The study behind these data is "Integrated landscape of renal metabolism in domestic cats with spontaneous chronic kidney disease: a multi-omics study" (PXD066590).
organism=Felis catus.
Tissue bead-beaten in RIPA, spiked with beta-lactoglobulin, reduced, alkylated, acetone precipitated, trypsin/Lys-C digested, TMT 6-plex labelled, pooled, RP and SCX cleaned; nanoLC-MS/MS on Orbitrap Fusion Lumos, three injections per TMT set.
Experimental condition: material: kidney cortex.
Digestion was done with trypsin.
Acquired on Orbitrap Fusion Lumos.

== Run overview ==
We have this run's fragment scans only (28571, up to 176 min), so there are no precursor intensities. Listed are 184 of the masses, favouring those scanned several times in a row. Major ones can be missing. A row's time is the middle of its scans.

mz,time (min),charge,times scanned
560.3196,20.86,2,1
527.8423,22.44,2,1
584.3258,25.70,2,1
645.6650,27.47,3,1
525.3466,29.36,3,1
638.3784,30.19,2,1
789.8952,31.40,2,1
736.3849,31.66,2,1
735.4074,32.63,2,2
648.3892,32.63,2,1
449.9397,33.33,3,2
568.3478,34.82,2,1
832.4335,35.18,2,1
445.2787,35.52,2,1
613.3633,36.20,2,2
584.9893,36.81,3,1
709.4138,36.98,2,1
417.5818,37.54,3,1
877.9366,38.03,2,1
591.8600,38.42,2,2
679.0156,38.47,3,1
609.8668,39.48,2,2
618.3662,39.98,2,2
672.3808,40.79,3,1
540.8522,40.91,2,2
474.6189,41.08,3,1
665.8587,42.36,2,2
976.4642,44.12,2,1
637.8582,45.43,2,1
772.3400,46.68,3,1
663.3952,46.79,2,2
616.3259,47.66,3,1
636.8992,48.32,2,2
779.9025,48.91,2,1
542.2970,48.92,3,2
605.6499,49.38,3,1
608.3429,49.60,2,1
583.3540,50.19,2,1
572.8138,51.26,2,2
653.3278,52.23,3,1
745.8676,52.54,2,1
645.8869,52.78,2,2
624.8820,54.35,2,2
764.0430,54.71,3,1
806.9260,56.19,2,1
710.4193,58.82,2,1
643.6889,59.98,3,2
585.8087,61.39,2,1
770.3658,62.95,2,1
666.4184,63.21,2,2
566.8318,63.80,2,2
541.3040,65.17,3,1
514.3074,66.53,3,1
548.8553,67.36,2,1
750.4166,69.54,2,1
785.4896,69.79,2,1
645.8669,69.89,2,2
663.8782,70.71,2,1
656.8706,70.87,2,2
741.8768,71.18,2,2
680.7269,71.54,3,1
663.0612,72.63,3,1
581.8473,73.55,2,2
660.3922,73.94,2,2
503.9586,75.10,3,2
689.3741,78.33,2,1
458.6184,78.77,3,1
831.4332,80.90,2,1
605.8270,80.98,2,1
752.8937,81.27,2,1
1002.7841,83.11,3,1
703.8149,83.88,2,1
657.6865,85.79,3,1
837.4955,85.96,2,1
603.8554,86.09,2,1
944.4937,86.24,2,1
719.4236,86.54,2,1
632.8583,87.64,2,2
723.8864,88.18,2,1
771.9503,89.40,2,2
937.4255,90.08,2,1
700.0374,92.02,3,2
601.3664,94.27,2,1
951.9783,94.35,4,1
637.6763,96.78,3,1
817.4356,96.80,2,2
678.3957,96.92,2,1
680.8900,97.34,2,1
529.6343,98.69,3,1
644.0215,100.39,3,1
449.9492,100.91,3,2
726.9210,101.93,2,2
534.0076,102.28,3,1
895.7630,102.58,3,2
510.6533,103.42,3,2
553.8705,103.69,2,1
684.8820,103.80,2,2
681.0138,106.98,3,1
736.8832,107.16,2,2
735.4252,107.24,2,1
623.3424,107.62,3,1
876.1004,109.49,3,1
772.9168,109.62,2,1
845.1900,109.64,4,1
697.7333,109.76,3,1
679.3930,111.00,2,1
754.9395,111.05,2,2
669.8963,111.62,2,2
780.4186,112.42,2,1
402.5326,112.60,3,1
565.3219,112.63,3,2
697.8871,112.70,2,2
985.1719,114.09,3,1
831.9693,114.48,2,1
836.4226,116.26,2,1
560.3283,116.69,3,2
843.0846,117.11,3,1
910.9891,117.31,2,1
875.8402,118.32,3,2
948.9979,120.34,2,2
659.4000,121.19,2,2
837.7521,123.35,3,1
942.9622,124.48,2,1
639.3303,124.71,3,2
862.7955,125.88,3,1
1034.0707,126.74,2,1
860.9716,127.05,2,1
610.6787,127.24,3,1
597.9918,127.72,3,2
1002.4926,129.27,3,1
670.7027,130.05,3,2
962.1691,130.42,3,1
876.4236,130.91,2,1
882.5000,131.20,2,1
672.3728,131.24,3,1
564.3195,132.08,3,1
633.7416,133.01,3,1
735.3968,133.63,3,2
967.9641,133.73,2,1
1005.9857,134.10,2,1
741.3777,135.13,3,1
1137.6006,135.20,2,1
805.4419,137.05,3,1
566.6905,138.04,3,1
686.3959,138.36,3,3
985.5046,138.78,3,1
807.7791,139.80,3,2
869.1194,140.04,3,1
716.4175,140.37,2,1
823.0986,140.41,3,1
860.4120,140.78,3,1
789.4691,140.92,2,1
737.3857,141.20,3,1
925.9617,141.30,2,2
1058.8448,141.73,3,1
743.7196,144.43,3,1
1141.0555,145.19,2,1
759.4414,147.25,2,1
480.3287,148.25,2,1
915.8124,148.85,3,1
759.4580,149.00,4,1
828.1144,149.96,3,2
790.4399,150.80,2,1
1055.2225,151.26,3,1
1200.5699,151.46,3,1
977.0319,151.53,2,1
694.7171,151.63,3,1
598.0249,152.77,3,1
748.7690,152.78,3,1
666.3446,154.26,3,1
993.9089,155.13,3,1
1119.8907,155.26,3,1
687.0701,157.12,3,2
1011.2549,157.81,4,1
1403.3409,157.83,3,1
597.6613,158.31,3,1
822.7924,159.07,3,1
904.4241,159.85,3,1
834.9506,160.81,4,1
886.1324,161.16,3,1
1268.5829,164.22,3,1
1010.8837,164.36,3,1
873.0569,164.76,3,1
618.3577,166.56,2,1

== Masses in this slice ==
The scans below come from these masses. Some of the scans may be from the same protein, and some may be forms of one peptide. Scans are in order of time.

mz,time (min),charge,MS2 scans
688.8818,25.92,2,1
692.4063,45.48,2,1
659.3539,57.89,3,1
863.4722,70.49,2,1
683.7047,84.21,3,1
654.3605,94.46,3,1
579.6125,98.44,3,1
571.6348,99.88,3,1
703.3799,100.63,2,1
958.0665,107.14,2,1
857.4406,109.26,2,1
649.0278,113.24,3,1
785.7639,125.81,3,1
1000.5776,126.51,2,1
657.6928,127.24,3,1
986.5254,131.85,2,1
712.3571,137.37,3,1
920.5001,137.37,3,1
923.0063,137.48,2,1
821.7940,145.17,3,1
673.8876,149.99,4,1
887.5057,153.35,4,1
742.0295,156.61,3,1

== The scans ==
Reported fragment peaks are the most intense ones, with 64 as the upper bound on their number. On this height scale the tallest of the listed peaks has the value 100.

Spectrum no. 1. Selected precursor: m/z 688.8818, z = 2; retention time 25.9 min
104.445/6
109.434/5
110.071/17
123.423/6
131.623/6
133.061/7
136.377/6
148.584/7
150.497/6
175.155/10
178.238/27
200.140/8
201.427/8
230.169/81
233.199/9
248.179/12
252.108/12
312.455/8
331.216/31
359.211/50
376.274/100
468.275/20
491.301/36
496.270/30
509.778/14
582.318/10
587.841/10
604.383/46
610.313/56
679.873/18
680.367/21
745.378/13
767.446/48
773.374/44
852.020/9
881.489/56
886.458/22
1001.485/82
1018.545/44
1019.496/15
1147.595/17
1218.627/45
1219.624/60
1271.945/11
Candidate: [TMT6plex]-EHNYIDK[TMT6plex] (prob. 99%)
Assignments: 110.07 imm. H | 230.17 whole tag | 252.11 internal-HN | 331.22 a1 | 359.21 b1 | 376.27 y1 | 468.28 a2 | 491.30 y2 | 496.27 b2 | 509.78 y6^2 | 582.32 a3 | 604.38 y3 | 610.31 b3 | 679.87 precursor-H2O^2 | 680.37 precursor-NH3^2 | 745.38 a4 | 767.45 y4 | 773.37 b4 | 881.49 y5 | 886.46 b5 | 1001.49 b6 | 1018.55 y6

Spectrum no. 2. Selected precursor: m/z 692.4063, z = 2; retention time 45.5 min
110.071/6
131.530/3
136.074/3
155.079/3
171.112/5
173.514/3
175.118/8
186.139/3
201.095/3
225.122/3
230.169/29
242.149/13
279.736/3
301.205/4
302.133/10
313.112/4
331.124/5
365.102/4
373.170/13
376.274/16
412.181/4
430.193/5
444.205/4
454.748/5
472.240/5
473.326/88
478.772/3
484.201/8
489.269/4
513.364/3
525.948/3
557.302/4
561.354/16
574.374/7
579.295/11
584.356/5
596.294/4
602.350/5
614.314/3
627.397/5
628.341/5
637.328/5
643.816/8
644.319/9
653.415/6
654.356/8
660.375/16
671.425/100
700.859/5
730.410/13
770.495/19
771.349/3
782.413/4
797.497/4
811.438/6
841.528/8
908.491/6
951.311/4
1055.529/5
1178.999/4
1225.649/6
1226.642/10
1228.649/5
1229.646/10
Candidate: LQSDVAVPTPK[TMT6plex] (prob. 99%)
Assignments: 171.11 internal-VA | 225.12 b2-NH3 | 230.17 whole tag | 242.15 b2 | 302.13 internal-SDV | 313.11 internal-QSD-H2O | 331.12 internal-QSD | 373.17 internal-SDVA | 376.27 y1 | 430.19 internal-QSDV | 444.21 b4 | 473.33 y2 | 574.37 y3 | 614.31 b6 | 653.42 y4-H2O | 671.43 y4 | 770.50 y5 | 841.53 y6

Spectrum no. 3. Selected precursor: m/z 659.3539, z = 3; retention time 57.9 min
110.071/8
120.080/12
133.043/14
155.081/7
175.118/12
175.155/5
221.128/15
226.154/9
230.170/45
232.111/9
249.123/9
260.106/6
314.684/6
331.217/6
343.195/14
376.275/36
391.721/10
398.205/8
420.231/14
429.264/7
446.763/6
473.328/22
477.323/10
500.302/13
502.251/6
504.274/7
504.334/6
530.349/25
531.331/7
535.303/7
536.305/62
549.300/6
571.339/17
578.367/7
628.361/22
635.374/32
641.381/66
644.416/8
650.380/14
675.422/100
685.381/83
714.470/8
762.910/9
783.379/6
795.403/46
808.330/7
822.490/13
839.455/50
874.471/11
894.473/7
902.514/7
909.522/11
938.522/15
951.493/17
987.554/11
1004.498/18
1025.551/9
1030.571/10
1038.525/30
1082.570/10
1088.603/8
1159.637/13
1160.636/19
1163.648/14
Candidate: [TMT6plex]-AGAAAGGPGVSGVC[Carbamidomethyl]VC[Carbamidomethyl]K[TMT6plex] (prob. 99%)
Assignments: 133.04 imm. C(cam) | 155.08 internal-GP | 230.17 whole tag | 232.11 internal-VC[Carbamidomethyl]-CO | 260.11 internal-VC[Carbamidomethyl] | 343.20 internal-VSGV | 376.28 y1 | 398.21 y4^2 | 429.26 b3 | 500.30 b4 | 536.31 y2 | 571.34 b5 | 628.36 b6 | 635.37 y3 | 685.38 b7 | 795.40 y4 | 839.46 b9 | 894.47 y5 | 938.52 b10 | 951.49 y6 | 1025.55 b11 | 1038.53 y7 | 1082.57 b12

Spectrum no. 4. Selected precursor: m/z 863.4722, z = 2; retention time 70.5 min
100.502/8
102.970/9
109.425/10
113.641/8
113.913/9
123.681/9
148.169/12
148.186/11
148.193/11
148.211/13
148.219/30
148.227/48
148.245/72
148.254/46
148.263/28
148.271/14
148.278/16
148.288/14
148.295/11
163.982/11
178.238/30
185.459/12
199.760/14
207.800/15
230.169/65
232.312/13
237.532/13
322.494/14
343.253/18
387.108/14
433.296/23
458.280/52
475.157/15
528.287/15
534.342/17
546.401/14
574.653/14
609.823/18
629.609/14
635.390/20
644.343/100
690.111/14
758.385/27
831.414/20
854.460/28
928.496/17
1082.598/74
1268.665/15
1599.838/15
Candidate: [TMT6plex]-IDAN[Deamidated]NVAYTTGK[TMT6plex] (prob. 99%)
Assignments: 230.17 whole tag | 343.25 b1 | 433.30 y2 | 458.28 b2 | 534.34 y3 | 635.39 y4 | 644.34 b4 | 758.39 b5 | 854.46 precursor-H2O^2 | 928.50 b7 | 1082.60 y8 | 1268.67 y10

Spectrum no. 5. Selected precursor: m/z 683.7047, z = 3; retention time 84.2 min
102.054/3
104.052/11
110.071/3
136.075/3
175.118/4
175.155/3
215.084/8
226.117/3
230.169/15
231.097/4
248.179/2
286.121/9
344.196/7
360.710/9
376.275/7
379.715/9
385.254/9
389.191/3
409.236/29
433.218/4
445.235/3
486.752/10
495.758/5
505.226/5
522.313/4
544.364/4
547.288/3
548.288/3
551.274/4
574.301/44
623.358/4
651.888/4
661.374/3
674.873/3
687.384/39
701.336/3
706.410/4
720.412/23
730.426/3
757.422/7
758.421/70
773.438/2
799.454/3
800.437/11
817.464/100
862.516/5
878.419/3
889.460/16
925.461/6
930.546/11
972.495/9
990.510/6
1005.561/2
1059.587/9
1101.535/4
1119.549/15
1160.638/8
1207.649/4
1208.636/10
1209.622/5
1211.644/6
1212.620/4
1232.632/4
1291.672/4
Candidate: [TMT6plex]-AASDIAMTELPPTHPIR (prob. 99%)
Assignments: 102.05 imm. E | 104.05 imm. M | 110.07 imm. H | 175.12 y1 | 230.17 whole tag | 231.10 internal-TE | 360.71 y6^2 | 385.25 y3 | 409.24 y7^2 | 433.22 internal-PPTH | 522.31 y4 | 574.30 b4 | 623.36 y5 | 687.38 b5 | 720.41 y6 | 730.43 a6 | 758.42 b6 | 799.45 y7-H2O | 800.44 y7-NH3 | 817.46 y7 | 889.46 b7 | 930.55 y8 | 972.50 b8-H2O | 990.51 b8 | 1059.59 y9 | 1101.54 b9-H2O | 1119.55 b9 | 1160.64 y10 | 1232.63 b10 | 1291.67 y11

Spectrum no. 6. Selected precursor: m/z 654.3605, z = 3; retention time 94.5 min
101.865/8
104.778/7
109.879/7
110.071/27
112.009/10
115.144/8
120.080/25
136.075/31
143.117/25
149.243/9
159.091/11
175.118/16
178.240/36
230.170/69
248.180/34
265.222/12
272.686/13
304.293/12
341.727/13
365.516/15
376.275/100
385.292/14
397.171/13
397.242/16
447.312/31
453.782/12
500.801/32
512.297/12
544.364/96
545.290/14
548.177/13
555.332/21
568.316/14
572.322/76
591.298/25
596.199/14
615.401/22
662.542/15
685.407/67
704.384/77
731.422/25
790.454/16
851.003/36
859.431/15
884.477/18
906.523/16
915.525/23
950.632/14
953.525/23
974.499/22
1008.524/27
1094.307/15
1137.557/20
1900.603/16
Candidate: [TMT6plex]-DM[Oxidation]VLPTDTEVAPAK[TMT6plex] (prob. 90%)
Assignments: 230.17 whole tag | 272.69 y3^2 | 376.28 y1 | 447.31 y2 | 544.36 y3 | 591.30 b3 | 615.40 y4 | 704.38 b4 | 884.48 b6-H2O

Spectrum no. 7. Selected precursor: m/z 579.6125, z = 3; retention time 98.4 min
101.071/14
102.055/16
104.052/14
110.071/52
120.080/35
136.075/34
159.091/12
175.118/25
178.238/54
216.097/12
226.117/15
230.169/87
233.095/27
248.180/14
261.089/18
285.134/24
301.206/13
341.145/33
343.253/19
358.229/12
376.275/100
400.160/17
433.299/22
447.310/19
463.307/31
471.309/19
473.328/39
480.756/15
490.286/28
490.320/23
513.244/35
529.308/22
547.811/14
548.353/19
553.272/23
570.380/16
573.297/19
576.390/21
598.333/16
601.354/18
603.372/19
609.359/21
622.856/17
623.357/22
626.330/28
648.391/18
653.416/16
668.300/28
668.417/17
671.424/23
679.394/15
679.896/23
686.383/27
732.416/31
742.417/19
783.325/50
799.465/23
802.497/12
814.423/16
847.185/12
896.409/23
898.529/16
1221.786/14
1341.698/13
Candidate: not identified

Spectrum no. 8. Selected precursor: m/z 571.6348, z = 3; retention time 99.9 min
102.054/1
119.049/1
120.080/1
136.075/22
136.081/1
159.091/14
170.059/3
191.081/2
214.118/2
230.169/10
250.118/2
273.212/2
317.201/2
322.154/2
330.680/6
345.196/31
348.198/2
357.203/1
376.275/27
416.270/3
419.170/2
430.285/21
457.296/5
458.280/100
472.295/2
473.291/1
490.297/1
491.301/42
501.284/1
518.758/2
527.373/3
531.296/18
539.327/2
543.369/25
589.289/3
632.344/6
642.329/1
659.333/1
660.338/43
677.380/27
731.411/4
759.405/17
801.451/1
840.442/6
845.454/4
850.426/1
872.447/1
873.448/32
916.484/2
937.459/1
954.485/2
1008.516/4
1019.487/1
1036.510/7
Candidate: [TMT6plex]-SVDEVNYWDK[TMT6plex] (prob. 99%)
Assignments: 102.05 imm. E | 136.08 imm. Y | 159.09 imm. W | 214.12 internal-VN | 230.17 whole tag | 317.20 b1 | 330.68 y3-NH3^2 | 376.28 y1 | 416.27 b2 | 473.29 y2-H2O | 491.30 y2 | 531.30 b3 | 632.34 a4 | 642.33 b4-H2O | 660.34 b4 | 677.38 y3 | 731.41 a5 | 759.41 b5 | 840.44 y4 | 845.45 a6 | 873.45 b6 | 937.46 y5-NH3 | 954.49 y5 | 1008.52 a7 | 1019.49 b7-NH3 | 1036.51 b7

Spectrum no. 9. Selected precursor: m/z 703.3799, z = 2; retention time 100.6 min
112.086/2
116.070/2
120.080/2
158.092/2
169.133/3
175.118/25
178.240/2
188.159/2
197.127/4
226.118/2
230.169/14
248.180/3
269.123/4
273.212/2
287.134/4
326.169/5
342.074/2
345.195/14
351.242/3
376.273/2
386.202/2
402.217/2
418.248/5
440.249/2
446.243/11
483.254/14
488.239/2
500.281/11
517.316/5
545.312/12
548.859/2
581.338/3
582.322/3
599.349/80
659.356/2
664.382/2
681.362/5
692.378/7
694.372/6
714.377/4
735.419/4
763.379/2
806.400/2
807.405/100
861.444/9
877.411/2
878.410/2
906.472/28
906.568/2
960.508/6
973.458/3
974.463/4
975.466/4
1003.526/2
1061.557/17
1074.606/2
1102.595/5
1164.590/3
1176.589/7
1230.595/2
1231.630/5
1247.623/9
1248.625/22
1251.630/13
Candidate: [TMT6plex]-DTVFDVPVER (prob. 99%)
Assignments: 112.09 imm. R-NH3 | 120.08 imm. F | 158.09 y1-NH3 | 169.13 internal-VP-CO | 175.12 y1 | 197.13 internal-VP | 230.17 whole tag | 287.13 y2-NH3 | 326.17 internal-PVE | 345.20 b1 | 386.20 y3-NH3 | 418.25 a2 | 446.24 b2 | 483.25 y4-NH3 | 500.28 y4 | 517.32 a3 | 545.31 b3 | 581.34 y5-H2O | 582.32 y5-NH3 | 599.35 y5 | 664.38 a4 | 692.38 b4 | 694.37 precursor-H2O^2 | 714.38 y6 | 807.41 b5 | 861.44 y7 | 906.47 b6 | 960.51 y8 | 1003.53 b7 | 1061.56 y9 | 1102.60 b8 | 1231.63 b9

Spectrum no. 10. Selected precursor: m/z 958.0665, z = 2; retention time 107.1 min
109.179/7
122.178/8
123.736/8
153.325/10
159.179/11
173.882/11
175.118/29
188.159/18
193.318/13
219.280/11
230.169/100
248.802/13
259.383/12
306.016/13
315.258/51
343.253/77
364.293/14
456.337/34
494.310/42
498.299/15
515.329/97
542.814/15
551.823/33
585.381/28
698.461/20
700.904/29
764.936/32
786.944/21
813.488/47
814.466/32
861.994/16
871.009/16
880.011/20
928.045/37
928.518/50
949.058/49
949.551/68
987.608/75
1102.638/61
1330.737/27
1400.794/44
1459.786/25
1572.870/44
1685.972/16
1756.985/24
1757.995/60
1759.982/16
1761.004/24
Candidate: [TMT6plex]-IIELDDK[TMT6plex]DQVIR (prob. 99%)
Assignments: 175.12 y1 | 230.17 whole tag | 315.26 a1 | 343.25 b1 | 456.34 b2 | 494.31 y6^2 | 498.30 y4-NH3 | 515.33 y4 | 542.81 y7-H2O^2 | 551.82 y7^2 | 585.38 b3 | 698.46 b4 | 700.90 b8^2 | 764.94 b9^2 | 786.94 y11^2 | 813.49 b5 | 814.47 b10^2 | 861.99 b11-H2O^2 | 871.01 b11^2 | 928.52 b6 | 949.06 precursor-H2O^2 | 949.55 precursor-NH3^2 | 987.61 y6 | 1102.64 y7 | 1330.74 y9 | 1400.79 b8 | 1459.79 y10 | 1572.87 y11

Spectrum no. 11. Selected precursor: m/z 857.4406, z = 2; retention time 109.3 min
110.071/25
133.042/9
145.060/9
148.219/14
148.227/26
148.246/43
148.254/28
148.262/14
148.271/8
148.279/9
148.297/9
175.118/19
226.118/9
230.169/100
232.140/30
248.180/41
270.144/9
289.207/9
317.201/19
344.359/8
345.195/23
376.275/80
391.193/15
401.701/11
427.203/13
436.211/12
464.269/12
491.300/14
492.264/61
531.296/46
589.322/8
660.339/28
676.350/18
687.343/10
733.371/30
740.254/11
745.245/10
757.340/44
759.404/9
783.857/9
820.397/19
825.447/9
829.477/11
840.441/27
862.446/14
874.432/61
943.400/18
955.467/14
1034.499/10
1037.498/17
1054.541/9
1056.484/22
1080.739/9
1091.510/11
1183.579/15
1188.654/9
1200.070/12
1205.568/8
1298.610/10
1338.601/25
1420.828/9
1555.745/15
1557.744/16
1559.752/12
Compared with scan 8, the neutral mass is about 0.98 Da heavier. Recurring here: scan 8's b1, b3, b4, b5, y1, y2 and y4. Shifted by that mass: that scan's b6 to 874.43, b7 to 1037.50, y5 to 955.47.
Candidate: [TMT6plex]-SVDEVN[Deamidated]YWDK[TMT6plex] (prob. 99%)
Assignments: 230.17 whole tag | 289.21 a1 | 317.20 b1 | 376.28 y1 | 491.30 y2 | 531.30 b3 | 660.34 b4 | 759.40 b5 | 840.44 y4 | 874.43 b6 | 955.47 y5 | 1037.50 b7 | 1054.54 y6 | 1183.58 y7 | 1205.57 b8-H2O | 1298.61 y8 | 1338.60 b9

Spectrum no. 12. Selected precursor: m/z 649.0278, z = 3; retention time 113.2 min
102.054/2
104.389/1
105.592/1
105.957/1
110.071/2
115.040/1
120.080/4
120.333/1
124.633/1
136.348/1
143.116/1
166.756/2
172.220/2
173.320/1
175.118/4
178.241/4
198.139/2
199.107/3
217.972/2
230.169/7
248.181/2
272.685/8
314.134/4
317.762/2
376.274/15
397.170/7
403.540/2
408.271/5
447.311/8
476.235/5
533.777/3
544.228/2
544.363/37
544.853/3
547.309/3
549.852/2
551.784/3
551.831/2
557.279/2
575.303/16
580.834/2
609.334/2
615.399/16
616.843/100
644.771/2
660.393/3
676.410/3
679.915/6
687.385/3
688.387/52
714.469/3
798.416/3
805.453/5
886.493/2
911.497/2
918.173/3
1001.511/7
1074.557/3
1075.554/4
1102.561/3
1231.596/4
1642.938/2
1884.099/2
Relative to scan 6, the neutral mass is about 16.00 Da lighter. Recurring here: scan 6's y1, y2, y3, y3^2 and y4. Moved by the same mass: scan 6's b3 to 575.30, b4 to 688.39.
Candidate: [TMT6plex]-DMVLPTDTEVAPAK[TMT6plex] (prob. 99%)
Assignments: 102.05 imm. E | 199.11 internal-PT | 230.17 whole tag | 272.69 y3^2 | 314.13 internal-PTD | 376.27 y1 | 447.31 y2 | 476.24 b2 | 544.36 y3 | 547.31 a3 | 575.30 b3 | 615.40 y4 | 660.39 a4 | 688.39 b4 | 714.47 y5 | 886.49 b6 | 1001.51 b7 | 1102.56 b8 | 1231.60 b9

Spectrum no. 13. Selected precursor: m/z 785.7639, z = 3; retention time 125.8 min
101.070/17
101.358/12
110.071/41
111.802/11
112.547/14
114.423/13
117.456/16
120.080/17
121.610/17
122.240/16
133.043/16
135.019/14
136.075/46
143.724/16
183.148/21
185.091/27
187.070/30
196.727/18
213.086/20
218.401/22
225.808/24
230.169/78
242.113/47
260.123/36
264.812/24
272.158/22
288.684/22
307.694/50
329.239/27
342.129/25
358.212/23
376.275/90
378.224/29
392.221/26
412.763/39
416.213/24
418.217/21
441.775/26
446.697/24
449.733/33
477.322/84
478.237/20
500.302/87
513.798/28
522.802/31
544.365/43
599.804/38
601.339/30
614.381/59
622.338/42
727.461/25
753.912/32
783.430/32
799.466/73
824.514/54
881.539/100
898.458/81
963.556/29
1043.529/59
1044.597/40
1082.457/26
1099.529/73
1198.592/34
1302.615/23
Candidate: [TMT6plex]-VGNPWDSNVLYGPLHTK[TMT6plex] (prob. 99%)
Assignments: 110.07 imm. H | 136.08 imm. Y | 230.17 whole tag | 307.69 y3^2 | 329.24 b1 | 376.28 y1 | 412.76 y5^2 | 477.32 y2 | 500.30 b3 | 513.80 y7-H2O^2 | 522.80 y7^2 | 614.38 y3 | 727.46 y4 | 783.43 b5 | 824.51 y5 | 881.54 y6 | 898.46 b6 | 1044.60 y7 | 1099.53 b8 | 1198.59 b9

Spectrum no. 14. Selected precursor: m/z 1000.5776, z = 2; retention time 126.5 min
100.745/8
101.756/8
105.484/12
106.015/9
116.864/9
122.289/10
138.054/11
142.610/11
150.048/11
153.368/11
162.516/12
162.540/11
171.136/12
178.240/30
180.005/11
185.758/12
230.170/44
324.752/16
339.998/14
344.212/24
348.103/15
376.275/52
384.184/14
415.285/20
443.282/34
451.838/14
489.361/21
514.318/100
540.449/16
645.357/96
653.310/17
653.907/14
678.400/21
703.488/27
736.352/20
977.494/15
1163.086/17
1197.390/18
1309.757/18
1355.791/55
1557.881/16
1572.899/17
Candidate: [TMT6plex]-NVAMPPETEVTLIK[TMT6plex] (prob. 99%)
Assignments: 230.17 whole tag | 344.21 b1 | 376.28 y1 | 415.29 a2 | 443.28 b2 | 489.36 y2 | 514.32 b3 | 645.36 b4 | 653.31 internal-PPETEV | 678.40 y10^2 | 703.49 y4 | 1355.79 y10 | 1557.88 y12

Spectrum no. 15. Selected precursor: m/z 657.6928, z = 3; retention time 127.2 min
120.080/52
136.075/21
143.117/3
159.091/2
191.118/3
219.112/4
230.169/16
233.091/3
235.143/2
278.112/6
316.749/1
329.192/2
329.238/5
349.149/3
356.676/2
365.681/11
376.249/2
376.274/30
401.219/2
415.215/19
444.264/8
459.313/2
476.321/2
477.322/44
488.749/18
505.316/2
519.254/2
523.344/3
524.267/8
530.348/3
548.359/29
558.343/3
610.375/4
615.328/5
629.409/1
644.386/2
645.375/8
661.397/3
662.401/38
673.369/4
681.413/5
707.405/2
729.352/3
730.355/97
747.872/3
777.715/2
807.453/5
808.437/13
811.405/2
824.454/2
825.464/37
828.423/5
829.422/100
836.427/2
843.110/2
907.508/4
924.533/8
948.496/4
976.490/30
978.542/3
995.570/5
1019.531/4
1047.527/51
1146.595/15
Candidate: [TMT6plex]-VDGNDVFAVYNATK[TMT6plex] (prob. 99%)
Assignments: 120.08 imm. F | 136.08 imm. Y | 191.12 internal-FA-CO | 219.11 internal-FA | 230.17 whole tag | 278.11 internal-YN | 329.24 b1 | 349.15 internal-YNA | 376.27 y1 | 444.26 b2 | 459.31 y2-H2O | 477.32 y2 | 530.35 y3-H2O | 548.36 y3 | 615.33 b4 | 644.39 y4-H2O | 645.38 y4-NH3 | 662.40 y4 | 730.36 b5 | 807.45 y5-H2O | 808.44 y5-NH3 | 811.41 b6-H2O | 825.46 y5 | 829.42 b6 | 907.51 y6-NH3 | 924.53 y6 | 948.50 a7 | 976.49 b7 | 978.54 y7-NH3 | 995.57 y7 | 1019.53 a8 | 1047.53 b8 | 1146.60 b9

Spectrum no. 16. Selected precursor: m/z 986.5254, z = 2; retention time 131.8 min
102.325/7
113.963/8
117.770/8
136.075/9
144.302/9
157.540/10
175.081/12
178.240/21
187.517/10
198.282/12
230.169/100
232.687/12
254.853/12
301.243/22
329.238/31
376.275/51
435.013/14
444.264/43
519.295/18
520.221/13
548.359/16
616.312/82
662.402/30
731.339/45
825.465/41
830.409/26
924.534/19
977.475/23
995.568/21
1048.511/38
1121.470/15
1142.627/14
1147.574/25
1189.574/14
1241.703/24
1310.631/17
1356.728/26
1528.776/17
Against scan 15, the neutral mass is about 0.98 Da heavier. Shared peaks include that scan's b1, b2, y1, y3, y4, y5, y6 and y7. Moved by the same mass: scan 15's b4 to 616.31, b5 to 731.34, b6 to 830.41, b7 to 977.48, b8 to 1048.51.
Candidate: [TMT6plex]-VDGN[Deamidated]DVFAVYNATK[TMT6plex] (prob. 99%)
Assignments: 136.08 imm. Y | 230.17 whole tag | 301.24 a1 | 329.24 b1 | 376.28 y1 | 444.26 b2 | 548.36 y3 | 616.31 b4 | 662.40 y4 | 731.34 b5 | 825.47 y5 | 830.41 b6 | 924.53 y6 | 977.48 b7 | 995.57 y7 | 1048.51 b8 | 1142.63 y8 | 1147.57 b9 | 1241.70 y9 | 1310.63 b10 | 1356.73 y10 | 1528.78 y12

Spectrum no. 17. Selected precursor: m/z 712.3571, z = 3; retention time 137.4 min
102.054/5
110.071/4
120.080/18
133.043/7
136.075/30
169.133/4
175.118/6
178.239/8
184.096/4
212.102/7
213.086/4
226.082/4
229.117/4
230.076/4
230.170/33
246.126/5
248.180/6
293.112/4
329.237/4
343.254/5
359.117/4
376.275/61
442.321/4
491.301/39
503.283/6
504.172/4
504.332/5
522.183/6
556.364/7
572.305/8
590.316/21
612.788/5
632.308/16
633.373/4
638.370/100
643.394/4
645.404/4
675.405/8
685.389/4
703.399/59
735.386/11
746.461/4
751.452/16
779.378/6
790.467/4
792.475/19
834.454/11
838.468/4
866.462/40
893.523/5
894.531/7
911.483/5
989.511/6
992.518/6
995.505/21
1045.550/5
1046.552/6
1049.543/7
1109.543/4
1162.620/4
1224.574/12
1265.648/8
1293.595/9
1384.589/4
Candidate: [TMT6plex]-LC[Carbamidomethyl]SLYENDC[Carbamidomethyl]IFDK[TMT6plex] (prob. 99%)
Assignments: 102.05 imm. E | 120.08 imm. F | 133.04 imm. C(cam) | 136.08 imm. Y | 230.08 internal-ND | 230.17 whole tag | 293.11 internal-YE | 343.25 b1 | 359.12 internal-END | 376.28 y1 | 491.30 y2 | 503.28 b2 | 522.18 internal-YEND | 572.31 b3-H2O | 590.32 b3 | 638.37 y3 | 675.41 a4 | 685.39 b4-H2O | 703.40 b4 | 751.45 y4 | 838.47 a5 | 866.46 b5 | 911.48 y5 | 995.51 b6 | 1109.54 b7 | 1224.57 b8

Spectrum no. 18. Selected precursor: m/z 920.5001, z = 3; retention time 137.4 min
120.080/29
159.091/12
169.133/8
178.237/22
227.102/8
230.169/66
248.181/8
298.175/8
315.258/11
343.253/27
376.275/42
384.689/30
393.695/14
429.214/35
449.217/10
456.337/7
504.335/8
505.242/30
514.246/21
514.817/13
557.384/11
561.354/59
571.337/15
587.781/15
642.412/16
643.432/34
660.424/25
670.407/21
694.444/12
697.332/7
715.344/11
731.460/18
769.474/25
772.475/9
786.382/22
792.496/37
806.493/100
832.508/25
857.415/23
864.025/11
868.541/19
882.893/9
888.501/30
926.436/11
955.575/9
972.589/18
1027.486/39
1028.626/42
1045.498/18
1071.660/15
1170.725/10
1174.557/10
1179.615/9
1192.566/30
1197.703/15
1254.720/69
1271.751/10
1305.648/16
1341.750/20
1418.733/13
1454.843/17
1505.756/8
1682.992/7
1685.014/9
Candidate: [TMT6plex]-DEGPSAASTFIISPEPVTAVGQK[TMT6plex] (prob. 99%)
Assignments: 120.08 imm. F | 227.10 internal-PE | 230.17 whole tag | 298.18 internal-ISP | 376.28 y1 | 504.34 y2 | 514.82 y8^2 | 561.35 y3 | 642.41 y4-H2O | 660.42 y4 | 697.33 b5-H2O | 715.34 b5 | 731.46 y5 | 786.38 b6 | 832.51 y6 | 857.42 b7 | 926.44 b8-H2O | 1027.49 b9-H2O | 1028.63 y8 | 1045.50 b9 | 1174.56 b10-H2O | 1192.57 b10 | 1254.72 y10 | 1305.65 b11 | 1341.75 y11 | 1418.73 b12 | 1454.84 y12 | 1505.76 b13

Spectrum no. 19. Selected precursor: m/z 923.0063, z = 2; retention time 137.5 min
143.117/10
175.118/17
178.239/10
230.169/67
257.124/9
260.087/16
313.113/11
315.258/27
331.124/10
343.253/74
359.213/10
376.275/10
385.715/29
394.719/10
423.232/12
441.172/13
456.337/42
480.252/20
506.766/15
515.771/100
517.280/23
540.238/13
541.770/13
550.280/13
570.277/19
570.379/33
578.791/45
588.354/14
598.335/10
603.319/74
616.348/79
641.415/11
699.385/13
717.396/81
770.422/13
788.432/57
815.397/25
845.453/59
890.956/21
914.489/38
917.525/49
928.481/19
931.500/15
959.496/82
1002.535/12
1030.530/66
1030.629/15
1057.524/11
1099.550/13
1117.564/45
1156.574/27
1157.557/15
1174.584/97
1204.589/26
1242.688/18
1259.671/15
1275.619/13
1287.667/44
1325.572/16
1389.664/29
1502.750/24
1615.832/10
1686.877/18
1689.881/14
Candidate: [TMT6plex]-LINAFELPDQSVNR (prob. 99%)
Assignments: 175.12 y1 | 230.17 whole tag | 313.11 internal-DQS-H2O | 315.26 a1 | 331.12 internal-DQS | 343.25 b1 | 456.34 b2 | 570.38 b3 | 603.32 y5 | 641.42 b4 | 815.40 y7 | 914.49 precursor-NH3^2 | 917.53 b6 | 928.48 y8 | 1057.52 y9 | 1204.59 y10 | 1242.69 b9 | 1275.62 y11 | 1389.66 y12 | 1502.75 y13

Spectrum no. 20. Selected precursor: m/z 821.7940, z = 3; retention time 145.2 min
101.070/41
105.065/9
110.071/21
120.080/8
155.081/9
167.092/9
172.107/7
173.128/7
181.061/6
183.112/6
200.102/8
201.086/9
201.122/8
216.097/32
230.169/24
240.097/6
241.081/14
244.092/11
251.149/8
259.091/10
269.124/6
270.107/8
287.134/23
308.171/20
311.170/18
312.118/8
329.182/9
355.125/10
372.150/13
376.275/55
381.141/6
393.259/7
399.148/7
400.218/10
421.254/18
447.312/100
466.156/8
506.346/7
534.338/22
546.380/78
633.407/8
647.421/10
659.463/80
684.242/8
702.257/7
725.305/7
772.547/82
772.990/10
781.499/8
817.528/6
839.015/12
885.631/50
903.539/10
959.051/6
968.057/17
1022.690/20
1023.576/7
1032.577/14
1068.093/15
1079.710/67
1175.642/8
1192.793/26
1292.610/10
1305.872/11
Candidate: ISQAEEEDQQLLGHLLLVAK[TMT6plex] (prob. 99%)
Assignments: 101.07 imm. Q | 110.07 imm. H | 172.11 internal-QA-CO | 173.13 a2 | 183.11 b2-H2O | 200.10 internal-QA | 201.09 internal-AE | 201.12 b2 | 216.10 internal-SQ | 230.17 whole tag | 241.08 internal-EE-H2O | 244.09 internal-DQ | 251.15 internal-HL | 259.09 internal-EE | 269.12 internal-SQA-H2O | 287.13 internal-SQA | 308.17 internal-LGH | 311.17 b3-H2O | 329.18 b3 | 372.15 internal-DQQ | 376.28 y1 | 400.22 b4 | 421.25 internal-LLGH | 447.31 y2 | 546.38 y3 | 659.46 y4 | 772.55 y5 | 772.99 y12-NH3^2 | 781.50 y12^2 | 839.02 y13^2 | 885.63 y6 | 903.54 y14^2 | 959.05 y15-H2O^2 | 968.06 y15^2 | 1022.69 y7 | 1023.58 y16-H2O^2 | 1032.58 y16^2 | 1068.09 y17^2 | 1079.71 y8 | 1175.64 y19^2 | 1192.79 y9 | 1305.87 y10

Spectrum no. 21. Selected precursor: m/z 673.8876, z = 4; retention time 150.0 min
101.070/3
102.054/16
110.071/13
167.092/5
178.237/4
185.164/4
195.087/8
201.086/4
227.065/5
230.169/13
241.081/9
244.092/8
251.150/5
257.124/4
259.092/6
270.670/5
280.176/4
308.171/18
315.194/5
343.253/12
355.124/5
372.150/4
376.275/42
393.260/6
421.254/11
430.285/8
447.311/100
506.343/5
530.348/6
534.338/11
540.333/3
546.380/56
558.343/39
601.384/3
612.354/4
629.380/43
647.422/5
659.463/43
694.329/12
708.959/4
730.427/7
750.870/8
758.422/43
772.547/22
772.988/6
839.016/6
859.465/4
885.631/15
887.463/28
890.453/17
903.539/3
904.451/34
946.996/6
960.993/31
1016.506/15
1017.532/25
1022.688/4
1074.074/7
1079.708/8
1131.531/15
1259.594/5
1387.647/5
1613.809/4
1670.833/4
Compared with scan 20, the neutral mass is about 229.16 Da heavier. The peaks in common include scan 20's y3, y4, y5, y6, y7, y8, y13^2 and y14^2. Shifted by that mass: scan 20's b2 to 430.29, b3 to 558.34, b4 to 629.38.
Candidate: [TMT6plex]-ISQAEEEDQQLLGHLLLVAK[TMT6plex] (prob. 99%)
Assignments: 101.07 imm. Q | 102.05 imm. E | 110.07 imm. H | 167.09 internal-GH-CO | 195.09 internal-GH | 201.09 internal-AE | 230.17 whole tag | 241.08 internal-EE-H2O | 244.09 internal-DQ | 251.15 internal-HL | 257.12 internal-QQ | 259.09 internal-EE | 308.17 internal-LGH | 343.25 b1 | 372.15 internal-DQQ | 376.28 y1 | 421.25 internal-LLGH | 430.29 b2 | 447.31 y2 | 530.35 a3 | 540.33 b3-H2O | 546.38 y3 | 558.34 b3 | 601.38 a4 | 612.35 b4-NH3 | 629.38 b4 | 659.46 y4 | 708.96 y11-NH3^2 | 730.43 a5 | 758.42 b5 | 772.55 y5 | 772.99 y12-NH3^2 | 839.02 y13^2 | 859.47 a6 | 885.63 y6 | 887.46 b6 | 903.54 y14^2 | 904.45 b14^2 | 960.99 b15^2 | 1016.51 b7 | 1017.53 b16^2 | 1022.69 y7 | 1074.07 b17^2 | 1079.71 y8 | 1131.53 b8 | 1259.59 b9 | 1387.65 b10 | 1613.81 b12 | 1670.83 b13

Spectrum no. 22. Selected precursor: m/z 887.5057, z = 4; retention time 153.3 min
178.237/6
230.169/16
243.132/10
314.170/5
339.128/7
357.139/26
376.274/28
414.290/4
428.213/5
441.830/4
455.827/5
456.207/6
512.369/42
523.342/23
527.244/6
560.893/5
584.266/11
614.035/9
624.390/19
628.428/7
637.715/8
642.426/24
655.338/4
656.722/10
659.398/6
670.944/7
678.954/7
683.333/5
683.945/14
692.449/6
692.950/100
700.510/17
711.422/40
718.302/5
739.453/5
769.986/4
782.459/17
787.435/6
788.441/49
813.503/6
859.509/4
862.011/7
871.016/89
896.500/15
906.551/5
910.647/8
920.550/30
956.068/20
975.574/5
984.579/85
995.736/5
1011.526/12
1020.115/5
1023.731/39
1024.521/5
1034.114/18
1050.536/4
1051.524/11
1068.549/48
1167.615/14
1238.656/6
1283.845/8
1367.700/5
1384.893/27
Candidate: [TMT6plex]-IK[TMT6plex]PLLPYTPGSDVAGVIEAVGDNASTFK[TMT6plex] (prob. 99%)
Assignments: 230.17 whole tag | 243.13 internal-IE | 314.17 internal-IEA | 357.14 internal-PGSD | 376.27 y1 | 455.83 b4^2 | 456.21 internal-PGSDV | 512.37 b5^2 | 523.34 y2 | 527.24 internal-PGSDVA | 560.89 b6^2 | 624.39 y3 | 642.43 b7^2 | 683.95 b8-H2O^2 | 692.95 b8^2 | 700.51 b2 | 711.42 y4 | 769.99 b10^2 | 782.46 y5 | 813.50 b11^2 | 862.01 b12-H2O^2 | 871.02 b12^2 | 896.50 y6 | 910.65 b4 | 920.55 b13^2 | 956.07 b14^2 | 975.57 b15-H2O^2 | 984.58 b15^2 | 995.74 a5 | 1011.53 y7 | 1023.73 b5 | 1024.52 y19-H2O^2 | 1034.11 b16^2 | 1050.54 y8-H2O | 1051.52 y8-NH3 | 1068.55 y8 | 1167.62 y9 | 1238.66 y10 | 1283.85 b7 | 1367.70 y11 | 1384.89 b8

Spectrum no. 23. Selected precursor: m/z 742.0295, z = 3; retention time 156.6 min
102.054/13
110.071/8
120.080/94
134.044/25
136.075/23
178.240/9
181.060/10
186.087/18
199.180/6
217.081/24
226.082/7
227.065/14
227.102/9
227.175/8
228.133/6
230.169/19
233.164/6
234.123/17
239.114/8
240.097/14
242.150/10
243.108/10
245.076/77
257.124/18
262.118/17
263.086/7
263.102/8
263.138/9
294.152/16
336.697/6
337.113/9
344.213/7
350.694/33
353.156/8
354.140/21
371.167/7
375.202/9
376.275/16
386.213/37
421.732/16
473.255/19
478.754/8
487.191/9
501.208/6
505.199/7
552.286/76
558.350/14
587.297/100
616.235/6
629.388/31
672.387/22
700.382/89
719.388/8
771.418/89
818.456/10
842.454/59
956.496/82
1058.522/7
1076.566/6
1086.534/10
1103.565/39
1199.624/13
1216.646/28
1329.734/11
Candidate: [TMT6plex]-NENLAANFLLQQNFDED (prob. 99%)
Assignments: 102.05 imm. E | 120.08 imm. F | 134.04 y1 | 186.09 internal-AN | 199.18 internal-LL-CO | 227.18 internal-LL | 228.13 internal-NL | 230.17 whole tag | 234.12 internal-NF-CO | 242.15 internal-LQ | 243.11 internal-QN | 245.08 y2-H2O | 257.12 internal-QQ | 262.12 internal-NF | 263.09 y2 | 263.10 internal-FD | 344.21 b1 | 371.17 internal-QQN | 375.20 internal-NFL | 473.26 b2 | 505.20 internal-QNFD | 587.30 b3 | 672.39 a4 | 700.38 b4 | 771.42 b5 | 842.45 b6 | 956.50 b7 | 1086.53 b8-NH3 | 1103.57 b8 | 1199.62 b9-NH3 | 1216.65 b9 | 1329.73 b10

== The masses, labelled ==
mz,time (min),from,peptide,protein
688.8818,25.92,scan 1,[TMT6plex]-EHNYIDK[TMT6plex],CRYZ
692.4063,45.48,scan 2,LQSDVAVPTPK[TMT6plex],CRYZ
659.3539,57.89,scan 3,[TMT6plex]-AGAAAGGPGVSGVC[Carbamidomethyl]VC[Carbamidomethyl]K[TMT6plex],IGFBP7
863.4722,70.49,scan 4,[TMT6plex]-IDAN[Deamidated]NVAYTTGK[TMT6plex],BBOX1
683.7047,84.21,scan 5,[TMT6plex]-AASDIAMTELPPTHPIR,YWHAE
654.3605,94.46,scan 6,[TMT6plex]-DM[Oxidation]VLPTDTEVAPAK[TMT6plex],MAP4
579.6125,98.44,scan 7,unknown,-
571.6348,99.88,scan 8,[TMT6plex]-SVDEVNYWDK[TMT6plex],TMEM91
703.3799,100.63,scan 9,[TMT6plex]-DTVFDVPVER,BBOX1
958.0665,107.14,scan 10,[TMT6plex]-IIELDDK[TMT6plex]DQVIR,BBOX1
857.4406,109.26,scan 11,[TMT6plex]-SVDEVN[Deamidated]YWDK[TMT6plex],TMEM91
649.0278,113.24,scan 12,[TMT6plex]-DMVLPTDTEVAPAK[TMT6plex],MAP4
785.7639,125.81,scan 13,[TMT6plex]-VGNPWDSNVLYGPLHTK[TMT6plex],ALDH7A1
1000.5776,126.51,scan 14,[TMT6plex]-NVAMPPETEVTLIK[TMT6plex],MAP4
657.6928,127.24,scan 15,[TMT6plex]-VDGNDVFAVYNATK[TMT6plex],TMEM91
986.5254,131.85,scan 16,[TMT6plex]-VDGN[Deamidated]DVFAVYNATK[TMT6plex],TMEM91
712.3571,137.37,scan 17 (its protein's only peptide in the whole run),[TMT6plex]-LC[Carbamidomethyl]SLYENDC[Carbamidomethyl]IFDK[TMT6plex],PPP2R2D (rests on one peptide)
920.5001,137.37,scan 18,[TMT6plex]-DEGPSAASTFIISPEPVTAVGQK[TMT6plex],MAP4
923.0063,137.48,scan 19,[TMT6plex]-LINAFELPDQSVNR,SLC6A18
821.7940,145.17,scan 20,ISQAEEEDQQLLGHLLLVAK[TMT6plex],SPAG8
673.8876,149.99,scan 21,[TMT6plex]-ISQAEEEDQQLLGHLLLVAK[TMT6plex],SPAG8
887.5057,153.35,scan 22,[TMT6plex]-IK[TMT6plex]PLLPYTPGSDVAGVIEAVGDNASTFK[TMT6plex],CRYZ
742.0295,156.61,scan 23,[TMT6plex]-NENLAANFLLQQNFDED,RAD23B

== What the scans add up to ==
- Scans 1, 2 and 22: 3 peptides of Enoyl reductase (ER) domain-containing protein (CRYZ, A0ABI7XTE9). These scans cover residues 45-55, 82-109 and 223-229 of its 351 residues.
- Scans 4, 9 and 10: 3 peptides of gamma-butyrobetaine dioxygenase (BBOX1, A0ABI7XT10). These scans cover residues 187-198, 277-288 and 297-306 of its 387 residues.
- Scans 6, 12, 14 and 18: 3 peptides of Microtubule-associated protein (MAP4, A0ABI8AQL9). These scans cover residues 336-349, 510-523 and 595-617 of its 1134 residues.
- Scans 8, 11, 15 and 16: 2 peptides of 2-oxoisovalerate dehydrogenase subunit alpha (TMEM91, A0ABI7XAC1). These scans cover residues 397-410 and 446-455 of its 544 residues.